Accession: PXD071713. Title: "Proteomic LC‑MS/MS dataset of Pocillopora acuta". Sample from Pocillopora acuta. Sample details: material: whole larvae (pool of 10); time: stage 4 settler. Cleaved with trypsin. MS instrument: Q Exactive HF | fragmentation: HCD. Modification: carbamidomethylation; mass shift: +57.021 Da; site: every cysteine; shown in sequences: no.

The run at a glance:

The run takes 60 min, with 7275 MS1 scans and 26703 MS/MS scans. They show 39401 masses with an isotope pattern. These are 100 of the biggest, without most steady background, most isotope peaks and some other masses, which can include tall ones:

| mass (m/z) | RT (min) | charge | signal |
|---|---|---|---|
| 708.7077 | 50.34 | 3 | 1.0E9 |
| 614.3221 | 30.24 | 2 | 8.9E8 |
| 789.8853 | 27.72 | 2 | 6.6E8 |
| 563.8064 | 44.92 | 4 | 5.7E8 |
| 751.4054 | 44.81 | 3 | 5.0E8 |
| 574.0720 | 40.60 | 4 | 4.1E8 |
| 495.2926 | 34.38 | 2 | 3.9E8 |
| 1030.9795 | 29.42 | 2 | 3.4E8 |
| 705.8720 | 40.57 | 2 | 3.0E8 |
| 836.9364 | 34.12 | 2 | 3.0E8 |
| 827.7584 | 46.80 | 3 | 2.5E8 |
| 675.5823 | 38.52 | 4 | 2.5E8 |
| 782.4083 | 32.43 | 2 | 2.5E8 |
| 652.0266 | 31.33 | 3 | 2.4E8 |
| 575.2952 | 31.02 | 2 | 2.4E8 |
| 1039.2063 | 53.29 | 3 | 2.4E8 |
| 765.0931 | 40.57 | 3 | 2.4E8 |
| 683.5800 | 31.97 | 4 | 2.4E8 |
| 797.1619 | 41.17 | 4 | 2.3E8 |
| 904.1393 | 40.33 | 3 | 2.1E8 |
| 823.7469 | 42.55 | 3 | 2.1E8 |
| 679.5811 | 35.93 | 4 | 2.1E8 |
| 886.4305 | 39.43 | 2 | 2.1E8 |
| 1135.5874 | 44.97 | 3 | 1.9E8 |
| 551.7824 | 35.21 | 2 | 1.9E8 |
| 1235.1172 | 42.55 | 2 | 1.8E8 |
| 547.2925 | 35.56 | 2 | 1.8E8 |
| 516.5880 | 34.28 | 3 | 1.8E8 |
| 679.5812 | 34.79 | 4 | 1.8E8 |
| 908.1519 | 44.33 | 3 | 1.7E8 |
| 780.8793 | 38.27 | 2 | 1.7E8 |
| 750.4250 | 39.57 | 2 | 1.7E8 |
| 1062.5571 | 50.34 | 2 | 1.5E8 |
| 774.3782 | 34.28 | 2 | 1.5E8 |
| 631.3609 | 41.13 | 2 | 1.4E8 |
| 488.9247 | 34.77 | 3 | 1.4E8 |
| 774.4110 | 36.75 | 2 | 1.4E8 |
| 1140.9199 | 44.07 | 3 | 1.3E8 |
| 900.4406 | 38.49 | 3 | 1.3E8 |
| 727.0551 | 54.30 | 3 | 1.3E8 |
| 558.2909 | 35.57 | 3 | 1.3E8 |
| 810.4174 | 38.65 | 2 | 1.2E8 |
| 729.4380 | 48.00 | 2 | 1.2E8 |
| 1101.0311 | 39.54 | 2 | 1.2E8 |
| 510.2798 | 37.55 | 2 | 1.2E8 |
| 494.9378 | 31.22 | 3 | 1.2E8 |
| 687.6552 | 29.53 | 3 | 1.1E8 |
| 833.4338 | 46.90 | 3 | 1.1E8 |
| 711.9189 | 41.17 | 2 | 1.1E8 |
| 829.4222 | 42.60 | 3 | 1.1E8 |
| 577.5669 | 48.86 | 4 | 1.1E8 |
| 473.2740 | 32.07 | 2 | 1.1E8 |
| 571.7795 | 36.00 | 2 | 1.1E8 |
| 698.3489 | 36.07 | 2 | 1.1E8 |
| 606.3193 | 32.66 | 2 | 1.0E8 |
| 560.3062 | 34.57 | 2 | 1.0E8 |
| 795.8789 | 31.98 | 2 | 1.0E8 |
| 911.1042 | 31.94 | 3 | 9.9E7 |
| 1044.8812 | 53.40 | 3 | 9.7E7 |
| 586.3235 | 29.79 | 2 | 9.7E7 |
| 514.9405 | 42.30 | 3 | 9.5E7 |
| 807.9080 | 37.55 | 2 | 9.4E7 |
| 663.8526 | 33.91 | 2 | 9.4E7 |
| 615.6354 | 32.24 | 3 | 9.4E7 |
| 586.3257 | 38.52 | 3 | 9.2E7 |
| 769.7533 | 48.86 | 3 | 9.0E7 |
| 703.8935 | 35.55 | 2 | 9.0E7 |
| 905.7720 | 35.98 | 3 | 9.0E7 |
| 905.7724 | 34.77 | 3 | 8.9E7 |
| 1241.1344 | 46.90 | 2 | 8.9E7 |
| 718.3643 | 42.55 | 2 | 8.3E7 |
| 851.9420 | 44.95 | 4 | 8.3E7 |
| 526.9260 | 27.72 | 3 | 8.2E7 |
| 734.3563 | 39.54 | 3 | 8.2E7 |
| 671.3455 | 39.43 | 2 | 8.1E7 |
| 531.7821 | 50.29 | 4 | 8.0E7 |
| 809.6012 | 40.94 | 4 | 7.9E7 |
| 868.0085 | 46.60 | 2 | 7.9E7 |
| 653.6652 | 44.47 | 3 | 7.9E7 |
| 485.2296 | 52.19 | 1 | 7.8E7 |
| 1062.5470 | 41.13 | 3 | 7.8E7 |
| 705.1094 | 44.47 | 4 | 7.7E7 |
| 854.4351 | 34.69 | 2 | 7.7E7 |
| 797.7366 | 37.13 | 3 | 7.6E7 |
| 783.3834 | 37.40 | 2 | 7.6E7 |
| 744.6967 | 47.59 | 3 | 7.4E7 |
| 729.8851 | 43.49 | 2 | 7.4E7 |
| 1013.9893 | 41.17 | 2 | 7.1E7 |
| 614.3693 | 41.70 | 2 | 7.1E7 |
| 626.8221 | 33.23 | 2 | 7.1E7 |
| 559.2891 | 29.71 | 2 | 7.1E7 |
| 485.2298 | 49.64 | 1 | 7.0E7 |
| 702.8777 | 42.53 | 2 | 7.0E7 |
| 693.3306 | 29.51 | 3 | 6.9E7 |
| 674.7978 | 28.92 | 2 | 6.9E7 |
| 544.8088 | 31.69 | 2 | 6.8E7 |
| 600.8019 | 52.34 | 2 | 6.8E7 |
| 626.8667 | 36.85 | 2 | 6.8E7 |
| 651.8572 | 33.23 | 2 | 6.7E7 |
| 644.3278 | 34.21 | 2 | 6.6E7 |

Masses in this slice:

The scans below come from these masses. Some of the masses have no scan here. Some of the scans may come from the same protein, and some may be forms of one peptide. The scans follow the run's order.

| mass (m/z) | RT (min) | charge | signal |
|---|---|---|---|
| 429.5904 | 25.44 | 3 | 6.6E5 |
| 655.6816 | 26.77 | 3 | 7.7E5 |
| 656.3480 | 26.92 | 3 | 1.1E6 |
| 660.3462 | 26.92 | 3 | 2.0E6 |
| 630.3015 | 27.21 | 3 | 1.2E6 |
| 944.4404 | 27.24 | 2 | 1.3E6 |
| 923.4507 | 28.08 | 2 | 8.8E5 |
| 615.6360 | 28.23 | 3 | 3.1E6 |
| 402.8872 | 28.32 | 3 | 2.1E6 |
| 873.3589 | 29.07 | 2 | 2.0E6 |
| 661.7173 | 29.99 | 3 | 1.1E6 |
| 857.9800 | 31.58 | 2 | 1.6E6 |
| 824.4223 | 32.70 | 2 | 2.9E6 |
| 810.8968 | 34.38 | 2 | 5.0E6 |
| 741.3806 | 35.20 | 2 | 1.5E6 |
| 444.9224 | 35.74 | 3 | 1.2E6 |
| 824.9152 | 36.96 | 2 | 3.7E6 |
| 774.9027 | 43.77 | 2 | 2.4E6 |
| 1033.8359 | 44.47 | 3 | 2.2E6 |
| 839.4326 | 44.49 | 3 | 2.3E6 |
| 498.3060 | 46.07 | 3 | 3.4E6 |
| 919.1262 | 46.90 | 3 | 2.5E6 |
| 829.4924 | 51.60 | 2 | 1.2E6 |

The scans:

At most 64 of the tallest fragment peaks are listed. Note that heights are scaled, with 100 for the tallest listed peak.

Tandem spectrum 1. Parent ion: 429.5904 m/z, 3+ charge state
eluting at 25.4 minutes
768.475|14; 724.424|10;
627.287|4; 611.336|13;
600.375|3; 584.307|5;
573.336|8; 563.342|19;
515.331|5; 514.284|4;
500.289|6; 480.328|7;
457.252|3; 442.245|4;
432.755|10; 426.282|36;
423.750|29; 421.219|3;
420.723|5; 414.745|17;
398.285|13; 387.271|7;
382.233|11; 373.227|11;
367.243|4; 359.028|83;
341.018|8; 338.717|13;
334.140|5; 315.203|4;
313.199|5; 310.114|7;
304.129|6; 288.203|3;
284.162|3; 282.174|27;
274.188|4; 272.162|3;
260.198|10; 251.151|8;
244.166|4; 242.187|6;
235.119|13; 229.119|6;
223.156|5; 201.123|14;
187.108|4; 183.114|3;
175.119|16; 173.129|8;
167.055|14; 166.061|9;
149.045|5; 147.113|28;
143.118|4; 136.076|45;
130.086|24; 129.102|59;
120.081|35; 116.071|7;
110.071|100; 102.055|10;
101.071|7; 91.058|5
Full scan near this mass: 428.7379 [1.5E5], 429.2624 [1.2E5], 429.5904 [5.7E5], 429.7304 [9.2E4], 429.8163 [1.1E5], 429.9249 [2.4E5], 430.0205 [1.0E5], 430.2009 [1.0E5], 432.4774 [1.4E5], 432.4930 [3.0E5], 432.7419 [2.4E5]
Best match: RGVIHLSTYLK
Match probability: 0.99
Identified fragments: y1+ = 147.11; y2+ = 260.20; y5+ = 611.34; y6+ = 724.42; b3+ = 313.20; b4+ = 426.28; b5+ = 563.34; b5++ = 282.17; b6++ = 338.72; b7++ = 382.23; b8++ = 432.76; b9++ = 514.28; y1-H2O+ = 129.10; y1-NH3+ = 130.09; y2-H2O+ = 242.19; b7-H2O++ = 373.23; b8-H2O++ = 423.75; a4+ = 398.29; int. LS-CO = 173.13; int. LS-H2O = 183.11; int. LS = 201.12; int. IH-CO = 223.16; int. IH = 251.15; H immonium = 110.07; Y immonium = 136.08

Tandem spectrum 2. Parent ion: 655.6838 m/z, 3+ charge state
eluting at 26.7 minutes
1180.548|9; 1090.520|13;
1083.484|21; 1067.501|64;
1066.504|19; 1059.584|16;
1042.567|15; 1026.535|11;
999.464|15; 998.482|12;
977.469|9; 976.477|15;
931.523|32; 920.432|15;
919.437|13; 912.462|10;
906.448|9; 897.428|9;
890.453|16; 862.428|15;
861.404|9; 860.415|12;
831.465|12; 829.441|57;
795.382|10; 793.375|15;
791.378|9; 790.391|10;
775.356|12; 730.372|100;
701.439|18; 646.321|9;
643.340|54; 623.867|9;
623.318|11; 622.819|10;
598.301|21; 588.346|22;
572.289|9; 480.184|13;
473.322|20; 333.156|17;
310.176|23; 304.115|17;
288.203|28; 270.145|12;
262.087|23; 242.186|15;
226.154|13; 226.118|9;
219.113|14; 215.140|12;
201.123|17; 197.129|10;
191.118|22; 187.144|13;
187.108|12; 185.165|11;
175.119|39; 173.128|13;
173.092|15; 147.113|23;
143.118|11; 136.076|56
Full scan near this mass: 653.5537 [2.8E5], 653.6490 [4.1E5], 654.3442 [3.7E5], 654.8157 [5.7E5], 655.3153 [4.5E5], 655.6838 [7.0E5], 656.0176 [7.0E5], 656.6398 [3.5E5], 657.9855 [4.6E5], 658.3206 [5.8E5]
Best match: LKSDTM(ox)TLQTEIDGLKR
Match probability: 0.99
Identified fragments: y1+ = 175.12; y4+ = 473.32; y5+ = 588.35; y6+ = 701.44; y8+ = 931.52; y9+ = 1059.58; y15++ = 862.43; b2+ = 242.19; b7+ = 793.38; b8+ = 906.45; y9-NH3+ = 1042.57; b7-H2O+ = 775.36
Another precursor seems to contribute: AFNM(ox)VSPEELR, 2+, precursor 654.81. Ions: b2+ = 219.11; y2+ = 288.20; b3+ = 333.16; y5+ = 643.34; y6+ = 730.37; y7+ = 829.44; y8+ = 976.48; y9+ = 1090.52

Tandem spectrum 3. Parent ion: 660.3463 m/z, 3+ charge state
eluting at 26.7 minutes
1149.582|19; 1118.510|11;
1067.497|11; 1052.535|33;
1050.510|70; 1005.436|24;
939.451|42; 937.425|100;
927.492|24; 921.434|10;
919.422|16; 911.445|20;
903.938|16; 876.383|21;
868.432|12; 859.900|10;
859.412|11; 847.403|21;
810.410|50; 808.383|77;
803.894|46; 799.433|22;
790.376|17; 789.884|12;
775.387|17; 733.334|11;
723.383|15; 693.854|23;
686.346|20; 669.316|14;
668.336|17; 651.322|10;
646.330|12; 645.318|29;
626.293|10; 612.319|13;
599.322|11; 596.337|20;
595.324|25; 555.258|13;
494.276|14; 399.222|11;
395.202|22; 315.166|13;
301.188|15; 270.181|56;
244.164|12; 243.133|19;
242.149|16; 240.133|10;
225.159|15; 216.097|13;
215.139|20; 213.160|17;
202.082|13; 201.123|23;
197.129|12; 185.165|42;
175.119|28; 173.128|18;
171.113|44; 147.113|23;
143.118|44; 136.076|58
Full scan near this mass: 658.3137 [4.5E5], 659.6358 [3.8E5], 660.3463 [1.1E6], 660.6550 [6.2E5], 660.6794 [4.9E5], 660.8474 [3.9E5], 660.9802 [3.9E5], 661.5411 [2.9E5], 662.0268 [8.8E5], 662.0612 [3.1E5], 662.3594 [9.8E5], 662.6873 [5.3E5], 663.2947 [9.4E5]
Best match: KQNEVSIQLESQTVGYR
Match probability: 0.99
Identified fragments: y1+ = 175.12; y3+ = 395.20; y4+ = 494.28; y5+ = 595.32; y6+ = 723.38; y7+ = 810.41; y8+ = 939.45; y9+ = 1052.54; b5+ = 599.32; b6+ = 686.35; b7+ = 799.43; b8+ = 927.49; y8-H2O+ = 921.43; b2-NH3+ = 240.13; b6-H2O+ = 668.34; b6-NH3+ = 669.32; Y immonium = 136.08
Another precursor seems to contribute: NSLESYAYNMK, 2+, precursor 660.30. Ions: y1+ = 147.11; b2+ = 202.08; b3+ = 315.17; y4+ = 555.26; y5+ = 626.29; y8+ = 1005.44

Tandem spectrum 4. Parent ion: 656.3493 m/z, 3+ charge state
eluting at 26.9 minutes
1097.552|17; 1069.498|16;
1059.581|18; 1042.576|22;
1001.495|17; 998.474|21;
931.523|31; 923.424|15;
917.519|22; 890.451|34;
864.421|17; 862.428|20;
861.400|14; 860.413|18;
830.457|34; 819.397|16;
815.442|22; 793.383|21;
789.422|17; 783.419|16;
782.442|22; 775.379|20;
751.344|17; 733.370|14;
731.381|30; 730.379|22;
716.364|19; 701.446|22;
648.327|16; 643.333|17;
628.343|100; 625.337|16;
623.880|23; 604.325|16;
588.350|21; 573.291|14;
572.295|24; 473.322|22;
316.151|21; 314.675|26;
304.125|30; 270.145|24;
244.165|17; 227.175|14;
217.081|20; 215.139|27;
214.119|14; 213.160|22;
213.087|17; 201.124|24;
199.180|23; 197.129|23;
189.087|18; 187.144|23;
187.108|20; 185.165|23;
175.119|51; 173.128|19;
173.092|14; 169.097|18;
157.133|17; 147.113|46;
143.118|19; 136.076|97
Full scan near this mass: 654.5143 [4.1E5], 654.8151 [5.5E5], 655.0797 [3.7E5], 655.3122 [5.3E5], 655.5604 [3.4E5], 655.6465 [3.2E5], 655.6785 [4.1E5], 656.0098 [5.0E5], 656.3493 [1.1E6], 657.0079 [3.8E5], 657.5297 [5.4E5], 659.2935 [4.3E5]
Best match: LKSDTM(ox)TLQTEIDGLKR via the M+2 peak
Match probability: 0.99
Identified fragments: y1+ = 175.12; y4+ = 473.32; y5+ = 588.35; y8+ = 931.52; y9+ = 1059.58; y15++ = 862.43; b7+ = 793.38; b14++ = 775.38

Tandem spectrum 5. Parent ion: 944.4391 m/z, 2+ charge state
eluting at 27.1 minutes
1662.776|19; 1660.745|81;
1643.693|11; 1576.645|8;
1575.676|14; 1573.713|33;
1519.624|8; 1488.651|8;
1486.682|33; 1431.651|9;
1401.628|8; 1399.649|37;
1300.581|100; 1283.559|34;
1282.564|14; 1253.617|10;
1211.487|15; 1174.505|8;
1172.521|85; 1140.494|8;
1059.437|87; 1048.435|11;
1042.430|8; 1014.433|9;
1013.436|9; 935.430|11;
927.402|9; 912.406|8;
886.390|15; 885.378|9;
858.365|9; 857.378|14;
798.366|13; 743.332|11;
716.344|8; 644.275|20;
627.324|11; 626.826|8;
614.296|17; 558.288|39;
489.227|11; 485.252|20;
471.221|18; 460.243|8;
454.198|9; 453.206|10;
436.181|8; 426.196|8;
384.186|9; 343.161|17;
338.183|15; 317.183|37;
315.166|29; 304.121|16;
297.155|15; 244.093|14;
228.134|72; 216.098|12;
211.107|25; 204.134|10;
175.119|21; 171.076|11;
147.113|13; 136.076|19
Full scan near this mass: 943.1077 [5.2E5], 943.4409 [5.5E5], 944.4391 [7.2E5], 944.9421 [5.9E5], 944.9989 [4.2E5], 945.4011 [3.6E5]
Best match: VQSSSVQLDSNEEFYR
Match probability: 0.99
Identified fragments: y1+ = 175.12; y2+ = 338.18; y3+ = 485.25; y4+ = 614.30; y5+ = 743.33; y6+ = 857.38; y8+ = 1059.44; y9+ = 1172.52; y10+ = 1300.58; y11+ = 1399.65; y12+ = 1486.68; y13+ = 1573.71; y14+ = 1660.75; b2+ = 228.13; b3+ = 315.17; b5+ = 489.23; y10-H2O+ = 1282.56; y10-NH3+ = 1283.56; y15-NH3++ = 886.39; b2-NH3+ = 211.11; b3-H2O+ = 297.16; b4-H2O+ = 384.19; b5-H2O+ = 471.22; parent-H2O++ = 935.43; int. QS = 216.10; int. NE = 244.09; Y immonium = 136.08

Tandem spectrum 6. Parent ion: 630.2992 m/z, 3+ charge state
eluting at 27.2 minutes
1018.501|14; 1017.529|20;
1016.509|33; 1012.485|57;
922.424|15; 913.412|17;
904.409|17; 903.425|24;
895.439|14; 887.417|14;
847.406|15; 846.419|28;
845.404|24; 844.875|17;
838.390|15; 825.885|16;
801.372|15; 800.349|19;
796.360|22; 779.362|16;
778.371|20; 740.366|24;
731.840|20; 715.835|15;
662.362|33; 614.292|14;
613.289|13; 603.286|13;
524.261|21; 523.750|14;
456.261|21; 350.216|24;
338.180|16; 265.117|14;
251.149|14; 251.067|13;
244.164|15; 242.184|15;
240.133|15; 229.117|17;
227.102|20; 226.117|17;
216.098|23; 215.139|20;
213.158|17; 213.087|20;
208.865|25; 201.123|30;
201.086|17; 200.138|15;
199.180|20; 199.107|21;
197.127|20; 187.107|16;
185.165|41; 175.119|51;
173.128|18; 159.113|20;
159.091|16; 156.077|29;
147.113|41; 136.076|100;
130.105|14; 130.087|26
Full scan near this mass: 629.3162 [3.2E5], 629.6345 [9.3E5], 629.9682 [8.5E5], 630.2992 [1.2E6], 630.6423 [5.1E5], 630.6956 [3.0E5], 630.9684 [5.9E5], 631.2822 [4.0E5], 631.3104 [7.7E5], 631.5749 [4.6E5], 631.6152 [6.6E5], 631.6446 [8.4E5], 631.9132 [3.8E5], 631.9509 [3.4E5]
Best match: VQSSSVQLDSNEEFYR via the M+1 peak
Match probability: 0.30
Identified fragments: y1+ = 175.12; y2+ = 338.18; y4+ = 614.29; a2+ = 200.14; Y immonium = 136.08

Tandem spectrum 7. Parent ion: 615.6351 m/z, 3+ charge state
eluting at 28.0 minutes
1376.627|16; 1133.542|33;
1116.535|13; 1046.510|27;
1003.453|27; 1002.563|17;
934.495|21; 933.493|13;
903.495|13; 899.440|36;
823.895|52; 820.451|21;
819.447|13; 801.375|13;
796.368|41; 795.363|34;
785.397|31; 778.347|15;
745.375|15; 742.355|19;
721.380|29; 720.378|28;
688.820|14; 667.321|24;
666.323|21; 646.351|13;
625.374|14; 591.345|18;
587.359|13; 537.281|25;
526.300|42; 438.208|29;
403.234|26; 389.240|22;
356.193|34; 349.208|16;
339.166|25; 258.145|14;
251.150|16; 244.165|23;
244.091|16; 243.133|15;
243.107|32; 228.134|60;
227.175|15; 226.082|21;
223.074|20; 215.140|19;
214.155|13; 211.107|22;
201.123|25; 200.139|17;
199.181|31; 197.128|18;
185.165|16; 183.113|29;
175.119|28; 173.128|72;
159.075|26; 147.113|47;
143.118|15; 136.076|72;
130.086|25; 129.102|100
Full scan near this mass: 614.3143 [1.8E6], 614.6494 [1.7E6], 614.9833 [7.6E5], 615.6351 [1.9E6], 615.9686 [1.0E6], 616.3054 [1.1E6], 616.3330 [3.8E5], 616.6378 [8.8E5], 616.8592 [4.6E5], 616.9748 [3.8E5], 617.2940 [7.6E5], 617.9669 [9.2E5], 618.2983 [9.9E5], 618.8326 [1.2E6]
Best match: INQLNESFNCVHLEK
Match probability: 0.99
Identified fragments: y1+ = 147.11; y3+ = 389.24; y4+ = 526.30; y6+ = 785.40; y7+ = 899.44; y8+ = 1046.51; y9+ = 1133.54; y11+ = 1376.63; y11++ = 688.82; b2+ = 228.13; b3+ = 356.19; y1-H2O+ = 129.10; y1-NH3+ = 130.09; y2-H2O+ = 258.15; b2-NH3+ = 211.11; b3-NH3+ = 339.17; a2+ = 200.14
Another precursor seems to contribute: HTQAVEELNVELETTK, 3+, precursor 614.31. Ions: y3+ = 349.21; b4+ = 438.21; b5+ = 537.28; b6+ = 666.32; y6+ = 720.38; b7+ = 795.36; y7+ = 819.45; y8+ = 933.49

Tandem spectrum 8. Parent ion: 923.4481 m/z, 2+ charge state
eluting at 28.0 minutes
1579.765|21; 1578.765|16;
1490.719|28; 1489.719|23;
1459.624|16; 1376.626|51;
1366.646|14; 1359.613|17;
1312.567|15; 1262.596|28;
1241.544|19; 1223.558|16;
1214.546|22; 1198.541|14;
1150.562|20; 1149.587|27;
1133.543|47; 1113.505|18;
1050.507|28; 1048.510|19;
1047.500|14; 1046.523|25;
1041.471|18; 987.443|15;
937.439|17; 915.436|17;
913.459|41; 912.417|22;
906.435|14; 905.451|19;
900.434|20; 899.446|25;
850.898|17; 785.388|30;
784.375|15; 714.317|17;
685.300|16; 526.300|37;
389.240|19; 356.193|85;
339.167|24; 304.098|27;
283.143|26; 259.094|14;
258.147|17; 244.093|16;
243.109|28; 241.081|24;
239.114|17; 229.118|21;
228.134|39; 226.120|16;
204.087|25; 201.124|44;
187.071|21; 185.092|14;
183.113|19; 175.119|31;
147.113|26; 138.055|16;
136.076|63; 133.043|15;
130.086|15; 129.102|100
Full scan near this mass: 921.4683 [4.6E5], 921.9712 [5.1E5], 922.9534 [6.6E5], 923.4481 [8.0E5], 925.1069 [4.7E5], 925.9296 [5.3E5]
Best match: INQLNESFNCVHLEK via the M+1 peak
Match probability: 0.99
Identified fragments: y1+ = 147.11; y3+ = 389.24; y4+ = 526.30; y6+ = 785.39; y7+ = 899.45; y8+ = 1046.52; y9+ = 1133.54; y10+ = 1262.60; y11+ = 1376.63; y12+ = 1489.72; b2+ = 228.13; b3+ = 356.19; y1-H2O+ = 129.10; y1-NH3+ = 130.09; y2-H2O+ = 258.15; y11-NH3+ = 1359.61; b3-NH3+ = 339.17; C(cam) immonium = 133.04; y12+ isotope = 1490.72

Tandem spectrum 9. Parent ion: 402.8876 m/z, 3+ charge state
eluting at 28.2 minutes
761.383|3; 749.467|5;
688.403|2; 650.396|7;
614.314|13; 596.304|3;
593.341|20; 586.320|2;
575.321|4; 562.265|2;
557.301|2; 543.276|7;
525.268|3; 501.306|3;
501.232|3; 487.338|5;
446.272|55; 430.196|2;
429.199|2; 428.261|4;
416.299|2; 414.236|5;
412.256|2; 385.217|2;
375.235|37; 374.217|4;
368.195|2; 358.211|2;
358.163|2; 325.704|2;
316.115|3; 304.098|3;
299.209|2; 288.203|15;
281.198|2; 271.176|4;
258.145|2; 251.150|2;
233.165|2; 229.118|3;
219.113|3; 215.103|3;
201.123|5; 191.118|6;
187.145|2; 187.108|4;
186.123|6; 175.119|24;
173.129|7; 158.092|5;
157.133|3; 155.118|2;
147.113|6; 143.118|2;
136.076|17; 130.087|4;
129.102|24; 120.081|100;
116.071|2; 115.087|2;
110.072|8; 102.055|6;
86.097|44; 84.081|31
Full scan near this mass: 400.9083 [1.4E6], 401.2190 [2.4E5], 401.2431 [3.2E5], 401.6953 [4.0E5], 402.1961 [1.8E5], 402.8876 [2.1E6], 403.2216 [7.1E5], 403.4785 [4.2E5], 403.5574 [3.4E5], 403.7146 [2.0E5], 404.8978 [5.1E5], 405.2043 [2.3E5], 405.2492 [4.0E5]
Best match: GKIDEAFASLR
Match probability: 0.99
Identified fragments: y1+ = 175.12; y2+ = 288.20; y3+ = 375.24; y4+ = 446.27; y5+ = 593.34; y10++ = 575.32; b2+ = 186.12; b3+ = 299.21; b4+ = 414.24; b5+ = 543.28; b6+ = 614.31; b7+ = 761.38; y1-NH3+ = 158.09; y2-NH3+ = 271.18; y3-NH3+ = 358.21; y4-H2O+ = 428.26; b3-H2O+ = 281.20; b5-H2O+ = 525.27; b6-H2O+ = 596.30; a6+ = 586.32; int. SL-CO = 173.13; int. AF-CO = 191.12; int. SL = 201.12; int. AF = 219.11; int. ID = 229.12; int. DEA = 316.12; int. IDE = 358.16; int. IDEA = 429.20; K-NH3 immonium = 84.08; L/I immonium = 86.10; E immonium = 102.06; F immonium = 120.08

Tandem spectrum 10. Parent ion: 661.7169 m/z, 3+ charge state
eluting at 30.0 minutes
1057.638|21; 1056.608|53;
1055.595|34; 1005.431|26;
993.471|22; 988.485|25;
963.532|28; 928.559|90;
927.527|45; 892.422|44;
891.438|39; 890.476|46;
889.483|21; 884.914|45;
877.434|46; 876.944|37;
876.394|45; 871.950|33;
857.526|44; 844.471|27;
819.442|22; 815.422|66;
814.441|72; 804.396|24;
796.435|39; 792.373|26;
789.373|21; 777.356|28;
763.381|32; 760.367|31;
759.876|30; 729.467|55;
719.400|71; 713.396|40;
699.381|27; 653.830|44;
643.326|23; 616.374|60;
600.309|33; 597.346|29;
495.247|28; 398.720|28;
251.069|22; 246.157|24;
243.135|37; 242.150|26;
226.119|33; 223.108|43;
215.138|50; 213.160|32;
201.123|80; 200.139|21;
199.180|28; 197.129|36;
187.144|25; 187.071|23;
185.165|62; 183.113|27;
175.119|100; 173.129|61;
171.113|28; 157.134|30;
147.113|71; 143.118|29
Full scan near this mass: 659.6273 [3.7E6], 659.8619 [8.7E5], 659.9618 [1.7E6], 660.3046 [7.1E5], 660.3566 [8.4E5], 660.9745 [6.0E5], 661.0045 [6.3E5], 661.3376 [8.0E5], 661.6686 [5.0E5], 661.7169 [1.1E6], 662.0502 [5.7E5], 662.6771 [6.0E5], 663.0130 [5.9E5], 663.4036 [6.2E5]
Best match: LRSENITLQAQIEALKR
Match probability: 0.99
Identified fragments: y1+ = 175.12; y5+ = 616.37; y6+ = 729.47; y7+ = 857.53; y8+ = 928.56; y9+ = 1056.61; b5+ = 600.31; b6+ = 713.40; b7+ = 814.44; b8+ = 927.53; b9+ = 1055.60; y3-NH3++ = 200.14; b7-H2O+ = 796.44; b7-H2O++ = 398.72

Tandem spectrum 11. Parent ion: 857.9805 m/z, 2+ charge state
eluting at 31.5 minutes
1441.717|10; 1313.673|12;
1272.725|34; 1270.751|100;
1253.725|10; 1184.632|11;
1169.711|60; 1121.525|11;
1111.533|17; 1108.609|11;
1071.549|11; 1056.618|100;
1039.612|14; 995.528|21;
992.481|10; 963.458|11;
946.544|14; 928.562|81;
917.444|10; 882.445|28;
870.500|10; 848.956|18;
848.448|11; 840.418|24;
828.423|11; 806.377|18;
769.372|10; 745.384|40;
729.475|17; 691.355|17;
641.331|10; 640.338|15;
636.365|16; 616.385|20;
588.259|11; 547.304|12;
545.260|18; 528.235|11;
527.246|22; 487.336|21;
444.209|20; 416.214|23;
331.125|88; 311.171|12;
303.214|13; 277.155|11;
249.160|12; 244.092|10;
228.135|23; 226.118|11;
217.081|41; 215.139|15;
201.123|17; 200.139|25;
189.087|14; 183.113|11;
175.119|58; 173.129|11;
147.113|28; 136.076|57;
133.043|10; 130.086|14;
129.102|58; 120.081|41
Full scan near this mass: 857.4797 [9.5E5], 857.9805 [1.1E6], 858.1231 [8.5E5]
Best match: SENITLQAQIEALKR via the M+1 peak
Match probability: 0.99
Identified fragments: y1+ = 175.12; y2+ = 303.21; y4+ = 487.34; y5+ = 616.39; y6+ = 729.48; y8+ = 928.56; y9+ = 1056.62; y10+ = 1169.71; y11+ = 1270.75; b2+ = 217.08; b3+ = 331.13; b4+ = 444.21; b5+ = 545.26; y11-NH3+ = 1253.73; b5-H2O+ = 527.25; b5-NH3+ = 528.24; b6-H2O+ = 640.34; b7-NH3+ = 769.37; b8-NH3+ = 840.42; a2+ = 189.09; a4+ = 416.21; parent-NH3++ = 848.96; int. NI-CO = 200.14; int. IT = 215.14; int. NI = 228.14; int. EN = 244.09

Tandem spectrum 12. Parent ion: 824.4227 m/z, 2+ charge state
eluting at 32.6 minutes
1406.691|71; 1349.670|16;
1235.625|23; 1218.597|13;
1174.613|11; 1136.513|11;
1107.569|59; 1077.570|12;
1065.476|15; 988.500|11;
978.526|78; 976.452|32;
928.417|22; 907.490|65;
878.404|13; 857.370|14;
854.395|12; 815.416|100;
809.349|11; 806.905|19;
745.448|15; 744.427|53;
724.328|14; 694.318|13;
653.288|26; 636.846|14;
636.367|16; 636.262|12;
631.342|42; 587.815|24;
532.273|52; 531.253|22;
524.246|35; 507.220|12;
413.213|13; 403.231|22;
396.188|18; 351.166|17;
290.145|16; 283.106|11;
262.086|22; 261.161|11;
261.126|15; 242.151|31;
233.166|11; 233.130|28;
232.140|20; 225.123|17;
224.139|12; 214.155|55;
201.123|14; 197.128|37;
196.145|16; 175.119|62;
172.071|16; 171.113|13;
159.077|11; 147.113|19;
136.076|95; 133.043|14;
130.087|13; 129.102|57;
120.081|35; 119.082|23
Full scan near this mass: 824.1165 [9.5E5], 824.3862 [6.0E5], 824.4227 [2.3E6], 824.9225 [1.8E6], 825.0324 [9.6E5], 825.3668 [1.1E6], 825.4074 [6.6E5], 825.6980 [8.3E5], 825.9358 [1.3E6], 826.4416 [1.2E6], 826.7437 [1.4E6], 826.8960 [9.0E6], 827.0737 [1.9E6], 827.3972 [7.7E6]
Best match: QLGNQEAYLVEIDR
Match probability: 0.99
Identified fragments: y1+ = 175.12; y2+ = 290.15; y3+ = 403.23; y4+ = 532.27; y5+ = 631.34; y6+ = 744.43; y7+ = 907.49; y8+ = 978.53; y9+ = 1107.57; y10+ = 1235.63; y11+ = 1349.67; y12+ = 1406.69; b2+ = 242.15; b4+ = 413.21; y10-NH3+ = 1218.60; b2-H2O+ = 224.14; b2-NH3+ = 225.12; b4-NH3+ = 396.19; b5-NH3+ = 524.25; b6-NH3+ = 653.29; b7-NH3+ = 724.33; a2+ = 214.16; parent-H2O++ = 815.42; int. LG = 171.11; int. GN = 172.07; Y immonium = 136.08

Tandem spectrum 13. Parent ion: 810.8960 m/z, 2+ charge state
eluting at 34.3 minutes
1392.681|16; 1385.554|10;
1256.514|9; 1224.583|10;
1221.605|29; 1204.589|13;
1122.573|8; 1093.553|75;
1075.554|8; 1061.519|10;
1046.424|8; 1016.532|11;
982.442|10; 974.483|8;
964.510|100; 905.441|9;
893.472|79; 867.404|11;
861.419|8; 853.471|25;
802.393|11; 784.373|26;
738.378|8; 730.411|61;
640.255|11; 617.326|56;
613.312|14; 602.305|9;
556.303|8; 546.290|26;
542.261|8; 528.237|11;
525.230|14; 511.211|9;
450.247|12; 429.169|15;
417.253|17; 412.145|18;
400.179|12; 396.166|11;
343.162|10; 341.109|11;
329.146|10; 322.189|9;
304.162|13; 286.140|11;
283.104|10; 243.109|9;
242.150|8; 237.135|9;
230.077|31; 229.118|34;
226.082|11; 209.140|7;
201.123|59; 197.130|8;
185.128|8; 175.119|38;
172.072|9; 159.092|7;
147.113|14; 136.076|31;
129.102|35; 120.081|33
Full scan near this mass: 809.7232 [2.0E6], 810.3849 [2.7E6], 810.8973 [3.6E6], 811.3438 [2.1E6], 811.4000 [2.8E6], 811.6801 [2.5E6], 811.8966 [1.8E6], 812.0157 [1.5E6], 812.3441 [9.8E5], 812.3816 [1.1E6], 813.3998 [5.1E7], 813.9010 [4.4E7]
Best match: DLGNQEAYLAEIER
Match probability: 0.99
Identified fragments: y1+ = 175.12; y2+ = 304.16; y4+ = 546.29; y5+ = 617.33; y6+ = 730.41; y7+ = 893.47; y8+ = 964.51; y9+ = 1093.55; y10+ = 1221.61; y12+ = 1392.68; b2+ = 229.12; b3+ = 286.14; b4+ = 400.18; b5+ = 528.24; y9-H2O+ = 1075.55; y10-NH3+ = 1204.59; y10-H2O++ = 602.31; b5-NH3+ = 511.21; b6-NH3+ = 640.26; a2+ = 201.12; parent-NH3++ = 802.39; int. GN = 172.07; int. LA = 185.13; int. NQ = 243.11; int. QEA = 329.15; int. GNQE = 429.17; Y immonium = 136.08

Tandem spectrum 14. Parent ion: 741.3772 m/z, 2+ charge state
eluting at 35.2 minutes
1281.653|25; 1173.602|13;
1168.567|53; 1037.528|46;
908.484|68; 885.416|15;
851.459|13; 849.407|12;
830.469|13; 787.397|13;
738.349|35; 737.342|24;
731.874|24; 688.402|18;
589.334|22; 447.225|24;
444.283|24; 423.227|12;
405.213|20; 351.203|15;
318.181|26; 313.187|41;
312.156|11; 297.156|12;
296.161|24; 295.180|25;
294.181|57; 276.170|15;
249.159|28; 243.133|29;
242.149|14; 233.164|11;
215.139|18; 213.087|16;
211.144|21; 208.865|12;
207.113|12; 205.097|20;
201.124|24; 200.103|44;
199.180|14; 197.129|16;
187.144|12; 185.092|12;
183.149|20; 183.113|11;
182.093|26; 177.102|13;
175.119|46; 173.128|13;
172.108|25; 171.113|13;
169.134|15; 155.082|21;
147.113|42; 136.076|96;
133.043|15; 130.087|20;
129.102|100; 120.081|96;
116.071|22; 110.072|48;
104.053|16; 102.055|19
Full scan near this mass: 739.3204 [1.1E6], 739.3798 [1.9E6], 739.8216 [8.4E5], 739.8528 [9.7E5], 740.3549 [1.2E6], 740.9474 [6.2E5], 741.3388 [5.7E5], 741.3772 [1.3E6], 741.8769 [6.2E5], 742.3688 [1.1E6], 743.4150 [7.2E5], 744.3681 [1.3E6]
Best match: QAIMEGYVAEITR via the M+1 peak
Match probability: 0.99
Identified fragments: y1+ = 175.12; y2+ = 276.17; y5+ = 589.33; y6+ = 688.40; y7+ = 851.46; y8+ = 908.48; y9+ = 1037.53; y10+ = 1168.57; y11+ = 1281.65; b2+ = 200.10; b3+ = 313.19; b2-H2O+ = 182.09; b3-H2O+ = 295.18; b3-NH3+ = 296.16; a2+ = 172.11; parent-H2O++ = 731.87; E immonium = 102.06; M immonium = 104.05; Y immonium = 136.08

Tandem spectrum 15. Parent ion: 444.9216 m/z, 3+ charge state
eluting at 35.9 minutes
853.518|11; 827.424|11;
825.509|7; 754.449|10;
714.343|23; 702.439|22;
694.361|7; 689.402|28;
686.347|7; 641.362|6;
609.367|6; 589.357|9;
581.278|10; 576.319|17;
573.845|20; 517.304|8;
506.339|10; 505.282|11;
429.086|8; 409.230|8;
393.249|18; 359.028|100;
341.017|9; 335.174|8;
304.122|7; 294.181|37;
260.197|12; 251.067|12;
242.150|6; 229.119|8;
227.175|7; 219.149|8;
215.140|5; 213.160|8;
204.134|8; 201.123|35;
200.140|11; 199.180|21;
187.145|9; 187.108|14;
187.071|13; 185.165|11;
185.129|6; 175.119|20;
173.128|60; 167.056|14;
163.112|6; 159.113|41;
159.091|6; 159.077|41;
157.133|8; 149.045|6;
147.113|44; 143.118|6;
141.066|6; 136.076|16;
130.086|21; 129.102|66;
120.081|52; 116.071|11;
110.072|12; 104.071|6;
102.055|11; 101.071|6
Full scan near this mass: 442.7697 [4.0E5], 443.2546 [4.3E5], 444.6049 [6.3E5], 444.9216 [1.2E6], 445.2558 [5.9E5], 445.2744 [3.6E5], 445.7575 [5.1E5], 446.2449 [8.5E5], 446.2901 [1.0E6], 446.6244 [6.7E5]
Best match: DALREELIVFK
Match probability: 0.99
Identified fragments: y1+ = 147.11; y2+ = 294.18; y3+ = 393.25; y4+ = 506.34; y8++ = 517.30; y9++ = 573.85; y10++ = 609.37; b2+ = 187.07; b6+ = 714.34; b7+ = 827.42; y1-H2O+ = 129.10; y1-NH3+ = 130.09; a2+ = 159.08; a6+ = 686.35; E immonium = 102.06; F immonium = 120.08

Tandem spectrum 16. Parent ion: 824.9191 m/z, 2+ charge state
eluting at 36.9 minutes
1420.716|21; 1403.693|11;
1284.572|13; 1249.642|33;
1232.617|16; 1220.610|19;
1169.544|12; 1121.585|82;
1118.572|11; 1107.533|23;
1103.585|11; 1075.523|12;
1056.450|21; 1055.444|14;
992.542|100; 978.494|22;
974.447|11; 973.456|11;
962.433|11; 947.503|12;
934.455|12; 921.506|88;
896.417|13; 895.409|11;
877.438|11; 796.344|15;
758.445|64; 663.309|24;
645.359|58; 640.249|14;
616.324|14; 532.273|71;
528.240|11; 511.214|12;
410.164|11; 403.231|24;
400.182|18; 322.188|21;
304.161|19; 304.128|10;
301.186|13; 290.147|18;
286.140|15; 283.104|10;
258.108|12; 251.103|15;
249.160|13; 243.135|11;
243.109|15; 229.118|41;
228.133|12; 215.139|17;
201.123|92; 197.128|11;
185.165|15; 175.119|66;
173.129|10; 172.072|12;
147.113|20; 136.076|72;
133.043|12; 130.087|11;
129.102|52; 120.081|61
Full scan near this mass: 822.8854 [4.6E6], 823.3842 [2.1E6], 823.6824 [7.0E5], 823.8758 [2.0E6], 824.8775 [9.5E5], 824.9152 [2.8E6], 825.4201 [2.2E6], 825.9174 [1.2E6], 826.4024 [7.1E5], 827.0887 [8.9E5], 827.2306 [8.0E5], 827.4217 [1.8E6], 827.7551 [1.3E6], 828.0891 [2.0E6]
Best match: DLGNQEAYLIEIDR
Match probability: 0.90
Identified fragments: y1+ = 175.12; y2+ = 290.15; y3+ = 403.23; y4+ = 532.27; y5+ = 645.36; y6+ = 758.45; y7+ = 921.51; y8+ = 992.54; y9+ = 1121.59; y10+ = 1249.64; y12+ = 1420.72; b2+ = 229.12; b3+ = 286.14; b4+ = 400.18; b5+ = 528.24; y10-NH3+ = 1232.62; y10-H2O++ = 616.32; y12-NH3+ = 1403.69; b5-NH3+ = 511.21; a2+ = 201.12; int. GN = 172.07; int. IE-CO = 215.14; int. NQ = 243.11; int. IE = 243.14; int. QE = 258.11; Y immonium = 136.08

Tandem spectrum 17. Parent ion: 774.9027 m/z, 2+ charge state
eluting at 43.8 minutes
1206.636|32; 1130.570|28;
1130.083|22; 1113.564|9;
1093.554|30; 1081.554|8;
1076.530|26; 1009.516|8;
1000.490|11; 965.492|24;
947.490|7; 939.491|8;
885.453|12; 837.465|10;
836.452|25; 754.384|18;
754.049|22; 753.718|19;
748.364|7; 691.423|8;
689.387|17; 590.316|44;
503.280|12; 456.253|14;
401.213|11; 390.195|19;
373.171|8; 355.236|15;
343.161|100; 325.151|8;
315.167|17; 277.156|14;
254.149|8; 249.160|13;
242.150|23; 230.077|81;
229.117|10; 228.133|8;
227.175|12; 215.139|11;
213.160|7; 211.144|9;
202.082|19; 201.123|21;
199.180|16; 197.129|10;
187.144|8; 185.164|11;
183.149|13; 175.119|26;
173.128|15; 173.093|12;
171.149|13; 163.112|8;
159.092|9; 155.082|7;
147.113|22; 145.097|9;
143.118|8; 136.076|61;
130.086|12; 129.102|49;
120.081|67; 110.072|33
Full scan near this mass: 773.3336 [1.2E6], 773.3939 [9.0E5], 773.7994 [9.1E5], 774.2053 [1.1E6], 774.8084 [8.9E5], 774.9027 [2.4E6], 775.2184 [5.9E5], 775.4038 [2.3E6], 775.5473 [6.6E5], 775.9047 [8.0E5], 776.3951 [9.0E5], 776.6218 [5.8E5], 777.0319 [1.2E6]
Best match: NDIIQEFVSLNEK
Match probability: 0.99
Identified fragments: y1+ = 147.11; y3+ = 390.20; y4+ = 503.28; y5+ = 590.32; y6+ = 689.39; y7+ = 836.45; y8+ = 965.49; y9+ = 1093.55; y10+ = 1206.64; b2+ = 230.08; b3+ = 343.16; y1-H2O+ = 129.10; y1-NH3+ = 130.09; y3-NH3+ = 373.17; y8-H2O+ = 947.49; y9-NH3+ = 1076.53; b3-H2O+ = 325.15; a2+ = 202.08; a3+ = 315.17; int. SL-CO = 173.13; int. II-CO = 199.18; int. SL = 201.12; int. II = 227.18; int. LN = 228.13; int. DI = 229.12; int. IQ = 242.15; int. IIQ = 355.24; F immonium = 120.08

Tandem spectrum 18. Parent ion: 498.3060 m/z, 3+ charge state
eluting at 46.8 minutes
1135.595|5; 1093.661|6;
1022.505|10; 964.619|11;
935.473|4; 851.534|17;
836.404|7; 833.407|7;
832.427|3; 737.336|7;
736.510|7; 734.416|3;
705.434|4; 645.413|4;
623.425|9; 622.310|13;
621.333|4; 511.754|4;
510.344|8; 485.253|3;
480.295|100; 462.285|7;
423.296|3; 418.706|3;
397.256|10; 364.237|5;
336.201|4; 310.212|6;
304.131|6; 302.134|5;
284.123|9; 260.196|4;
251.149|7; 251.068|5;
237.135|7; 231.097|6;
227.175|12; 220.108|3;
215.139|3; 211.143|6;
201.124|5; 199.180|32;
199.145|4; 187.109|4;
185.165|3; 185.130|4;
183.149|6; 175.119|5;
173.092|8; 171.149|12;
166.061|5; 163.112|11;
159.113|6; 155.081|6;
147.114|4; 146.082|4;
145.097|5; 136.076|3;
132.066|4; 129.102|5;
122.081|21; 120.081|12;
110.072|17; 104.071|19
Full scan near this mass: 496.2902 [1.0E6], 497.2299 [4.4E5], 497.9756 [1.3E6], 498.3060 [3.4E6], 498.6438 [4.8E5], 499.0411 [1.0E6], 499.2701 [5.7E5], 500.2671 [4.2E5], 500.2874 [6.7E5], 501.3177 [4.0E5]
Best match: IIATEIDILLHLK via the M+1 peak
Match probability: 0.90
Identified fragments: y1+ = 147.11; y2+ = 260.20; y3+ = 397.26; y4+ = 510.34; y5+ = 623.43; y6+ = 736.51; y7+ = 851.53; y8+ = 964.62; y9+ = 1093.66; b2+ = 227.18; y1-H2O+ = 129.10; a2+ = 199.18; int. ATE-H2O = 284.12; int. ATE = 302.13; int. LLH = 364.24; H immonium = 110.07

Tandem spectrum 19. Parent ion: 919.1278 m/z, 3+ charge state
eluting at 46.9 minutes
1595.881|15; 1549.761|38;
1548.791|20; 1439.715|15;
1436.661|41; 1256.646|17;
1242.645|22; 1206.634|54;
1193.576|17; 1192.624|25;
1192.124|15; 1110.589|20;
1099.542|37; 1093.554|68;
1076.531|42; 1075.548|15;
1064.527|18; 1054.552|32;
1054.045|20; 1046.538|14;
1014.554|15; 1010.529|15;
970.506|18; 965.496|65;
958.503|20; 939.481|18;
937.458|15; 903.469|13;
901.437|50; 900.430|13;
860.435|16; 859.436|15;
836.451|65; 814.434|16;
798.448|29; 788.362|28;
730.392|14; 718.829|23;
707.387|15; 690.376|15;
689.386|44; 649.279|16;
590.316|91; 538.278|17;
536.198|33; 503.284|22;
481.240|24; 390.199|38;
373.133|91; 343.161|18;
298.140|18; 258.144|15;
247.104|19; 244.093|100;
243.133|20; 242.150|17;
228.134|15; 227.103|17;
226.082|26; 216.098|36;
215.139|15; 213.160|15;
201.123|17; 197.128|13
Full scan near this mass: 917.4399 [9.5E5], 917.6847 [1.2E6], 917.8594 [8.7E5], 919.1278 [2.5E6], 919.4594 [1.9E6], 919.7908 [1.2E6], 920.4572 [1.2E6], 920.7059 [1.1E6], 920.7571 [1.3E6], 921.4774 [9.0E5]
Against scan 17, the neutral mass is about 1206.57 Da heavier. Recurring here: that scan's y3+, y4+, y5+, y6+, y7+, y8+, y9+ and y10+. Moved by the same mass: that scan's b2+ to 1436.66 (b12+ here), b3+ to 1549.76 (b13+ here).
Best match: NEEYLSTLEKNDIIQEFVSLNEK
Match probability: 0.99
Identified fragments: y3+ = 390.20; y4+ = 503.28; y5+ = 590.32; y6+ = 689.39; y7+ = 836.45; y8+ = 965.50; y9+ = 1093.55; y10+ = 1206.63; y13+ = 1548.79; y15++ = 903.47; y17++ = 1010.53; y18++ = 1054.05; y19++ = 1110.59; y20++ = 1192.12; y21++ = 1256.65; b2+ = 244.09; b3+ = 373.13; b4+ = 536.20; b5+ = 649.28; b12+ = 1436.66; b12++ = 718.83; b13+ = 1549.76; y2-H2O+ = 258.14; y9-H2O+ = 1075.55; y9-NH3+ = 1076.53; y9-H2O++ = 538.28; b2-H2O+ = 226.08; a2+ = 216.10; int. TL-H2O = 197.13; int. LS = 201.12; int. TL = 215.14; int. LN = 228.13; int. IQ = 242.15; int. LE = 243.13; int. NDI = 343.16; y18++ isotope = 1054.55; y20++ isotope = 1192.62

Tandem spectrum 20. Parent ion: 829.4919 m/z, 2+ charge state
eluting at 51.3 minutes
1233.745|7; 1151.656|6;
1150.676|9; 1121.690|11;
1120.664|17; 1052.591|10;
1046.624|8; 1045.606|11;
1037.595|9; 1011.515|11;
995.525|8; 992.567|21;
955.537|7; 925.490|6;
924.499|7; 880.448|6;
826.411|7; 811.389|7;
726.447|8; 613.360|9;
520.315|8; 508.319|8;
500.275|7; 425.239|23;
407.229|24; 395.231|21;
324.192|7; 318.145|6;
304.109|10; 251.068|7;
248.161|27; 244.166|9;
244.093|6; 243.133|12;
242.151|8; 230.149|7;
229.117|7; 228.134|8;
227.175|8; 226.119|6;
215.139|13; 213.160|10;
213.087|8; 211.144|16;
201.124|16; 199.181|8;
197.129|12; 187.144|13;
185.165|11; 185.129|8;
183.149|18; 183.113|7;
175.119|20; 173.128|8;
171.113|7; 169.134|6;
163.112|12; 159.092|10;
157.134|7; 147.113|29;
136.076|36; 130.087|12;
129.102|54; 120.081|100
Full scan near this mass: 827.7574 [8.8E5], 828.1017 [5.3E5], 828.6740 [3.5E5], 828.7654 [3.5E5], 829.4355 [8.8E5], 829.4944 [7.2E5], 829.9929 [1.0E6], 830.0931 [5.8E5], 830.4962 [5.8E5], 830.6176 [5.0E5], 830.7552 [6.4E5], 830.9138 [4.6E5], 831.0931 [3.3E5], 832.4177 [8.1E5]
Best match: (pyro)-QVLTLKEELLLFTK
Match probability: 0.99
Identified fragments: y1+ = 147.11; y2+ = 248.16; y3+ = 395.23; y4+ = 508.32; y8+ = 992.57; y9+ = 1120.66; y10+ = 1233.75; b3+ = 324.19; b4+ = 425.24; b8+ = 924.50; b9+ = 1037.60; b10+ = 1150.68; y1-H2O+ = 129.10; y1-NH3+ = 130.09; y2-H2O+ = 230.15; b4-H2O+ = 407.23; b5-H2O+ = 520.32; a2+ = 183.11; int. VL-CO = 185.17; int. LT-CO = 187.14; int. LT-H2O = 197.13; int. LL-CO = 199.18; int. VL = 213.16; int. LT = 215.14; int. LL = 227.18; int. EL = 243.13; int. LKEE = 500.28; F immonium = 120.08

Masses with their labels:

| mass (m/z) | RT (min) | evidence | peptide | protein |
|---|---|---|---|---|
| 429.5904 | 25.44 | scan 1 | RGVIHLSTYLK | Large ribosomal subunit protein eL21 (A0A3M6TFV0) |
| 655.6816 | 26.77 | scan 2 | LKSDTM(ox)TLQTEIDGLKR | Uncharacterized protein (A0A3M6V481) |
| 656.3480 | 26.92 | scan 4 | LKSDTM(ox)TLQTEIDGLKR via the M+2 peak | Uncharacterized protein (A0A3M6V481) |
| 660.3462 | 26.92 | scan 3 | KQNEVSIQLESQTVGYR | Uncharacterized protein (A0A3M6V481) |
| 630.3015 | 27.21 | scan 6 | VQSSSVQLDSNEEFYR via the M+1 peak (only a guess) | Uncharacterized protein (A0A3M6V481), if the peptide is right |
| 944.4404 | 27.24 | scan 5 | VQSSSVQLDSNEEFYR | Uncharacterized protein (A0A3M6V481) |
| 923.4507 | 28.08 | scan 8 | INQLNESFNCVHLEK via the M+1 peak | Uncharacterized protein (A0A3M6V481) |
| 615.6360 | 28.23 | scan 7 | INQLNESFNCVHLEK | Uncharacterized protein (A0A3M6V481) |
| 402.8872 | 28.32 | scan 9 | GKIDEAFASLR | Uncharacterized protein (A0A3M6V481) |
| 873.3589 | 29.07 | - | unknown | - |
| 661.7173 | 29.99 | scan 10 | LRSENITLQAQIEALKR | Uncharacterized protein (A0A3M6V481) |
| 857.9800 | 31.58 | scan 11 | SENITLQAQIEALKR via the M+1 peak | Uncharacterized protein (A0A3M6V481) |
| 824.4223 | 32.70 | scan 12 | QLGNQEAYLVEIDR | Uncharacterized protein (A0A3M6V481) |
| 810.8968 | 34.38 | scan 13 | DLGNQEAYLAEIER | Uncharacterized protein (A0A3M6V481) |
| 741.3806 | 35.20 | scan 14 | QAIMEGYVAEITR via the M+1 peak | Uncharacterized protein (A0A3M6V481) |
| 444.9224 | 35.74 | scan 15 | DALREELIVFK | Uncharacterized protein (A0A3M6V481) |
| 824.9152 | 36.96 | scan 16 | DLGNQEAYLIEIDR | Uncharacterized protein (A0A3M6V481) |
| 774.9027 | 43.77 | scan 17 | NDIIQEFVSLNEK | Uncharacterized protein (A0A3M6V481) |
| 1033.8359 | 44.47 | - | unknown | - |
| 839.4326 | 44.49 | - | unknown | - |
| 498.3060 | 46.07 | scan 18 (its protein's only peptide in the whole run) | IIATEIDILLHLK via the M+1 peak | Protein kinase domain-containing protein (A0A3M6UEQ4) (rests on one peptide) |
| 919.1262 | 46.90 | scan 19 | NEEYLSTLEKNDIIQEFVSLNEK | Uncharacterized protein (A0A3M6V481) |
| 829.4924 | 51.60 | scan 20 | (pyro)-QVLTLKEELLLFTK | Uncharacterized protein (A0A3M6V481) |

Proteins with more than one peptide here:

- Scans 2, 3, 4, 5, 7, 8, 9, 10, 11, 12, 13, 14, 15, 16, 17, 19 and 20: 15 peptides of Uncharacterized protein (pdam_00014282, A0A3M6V481, Pocillopora damicornis). These scans cover residues 32-80, 180-193, 244-256, 299-315, 410-426, 441-456, 469-485, 701-711, 1059-1072, 1467-1480 and 1569-1582 of its 2086 residues. Scan 6 may belong here too.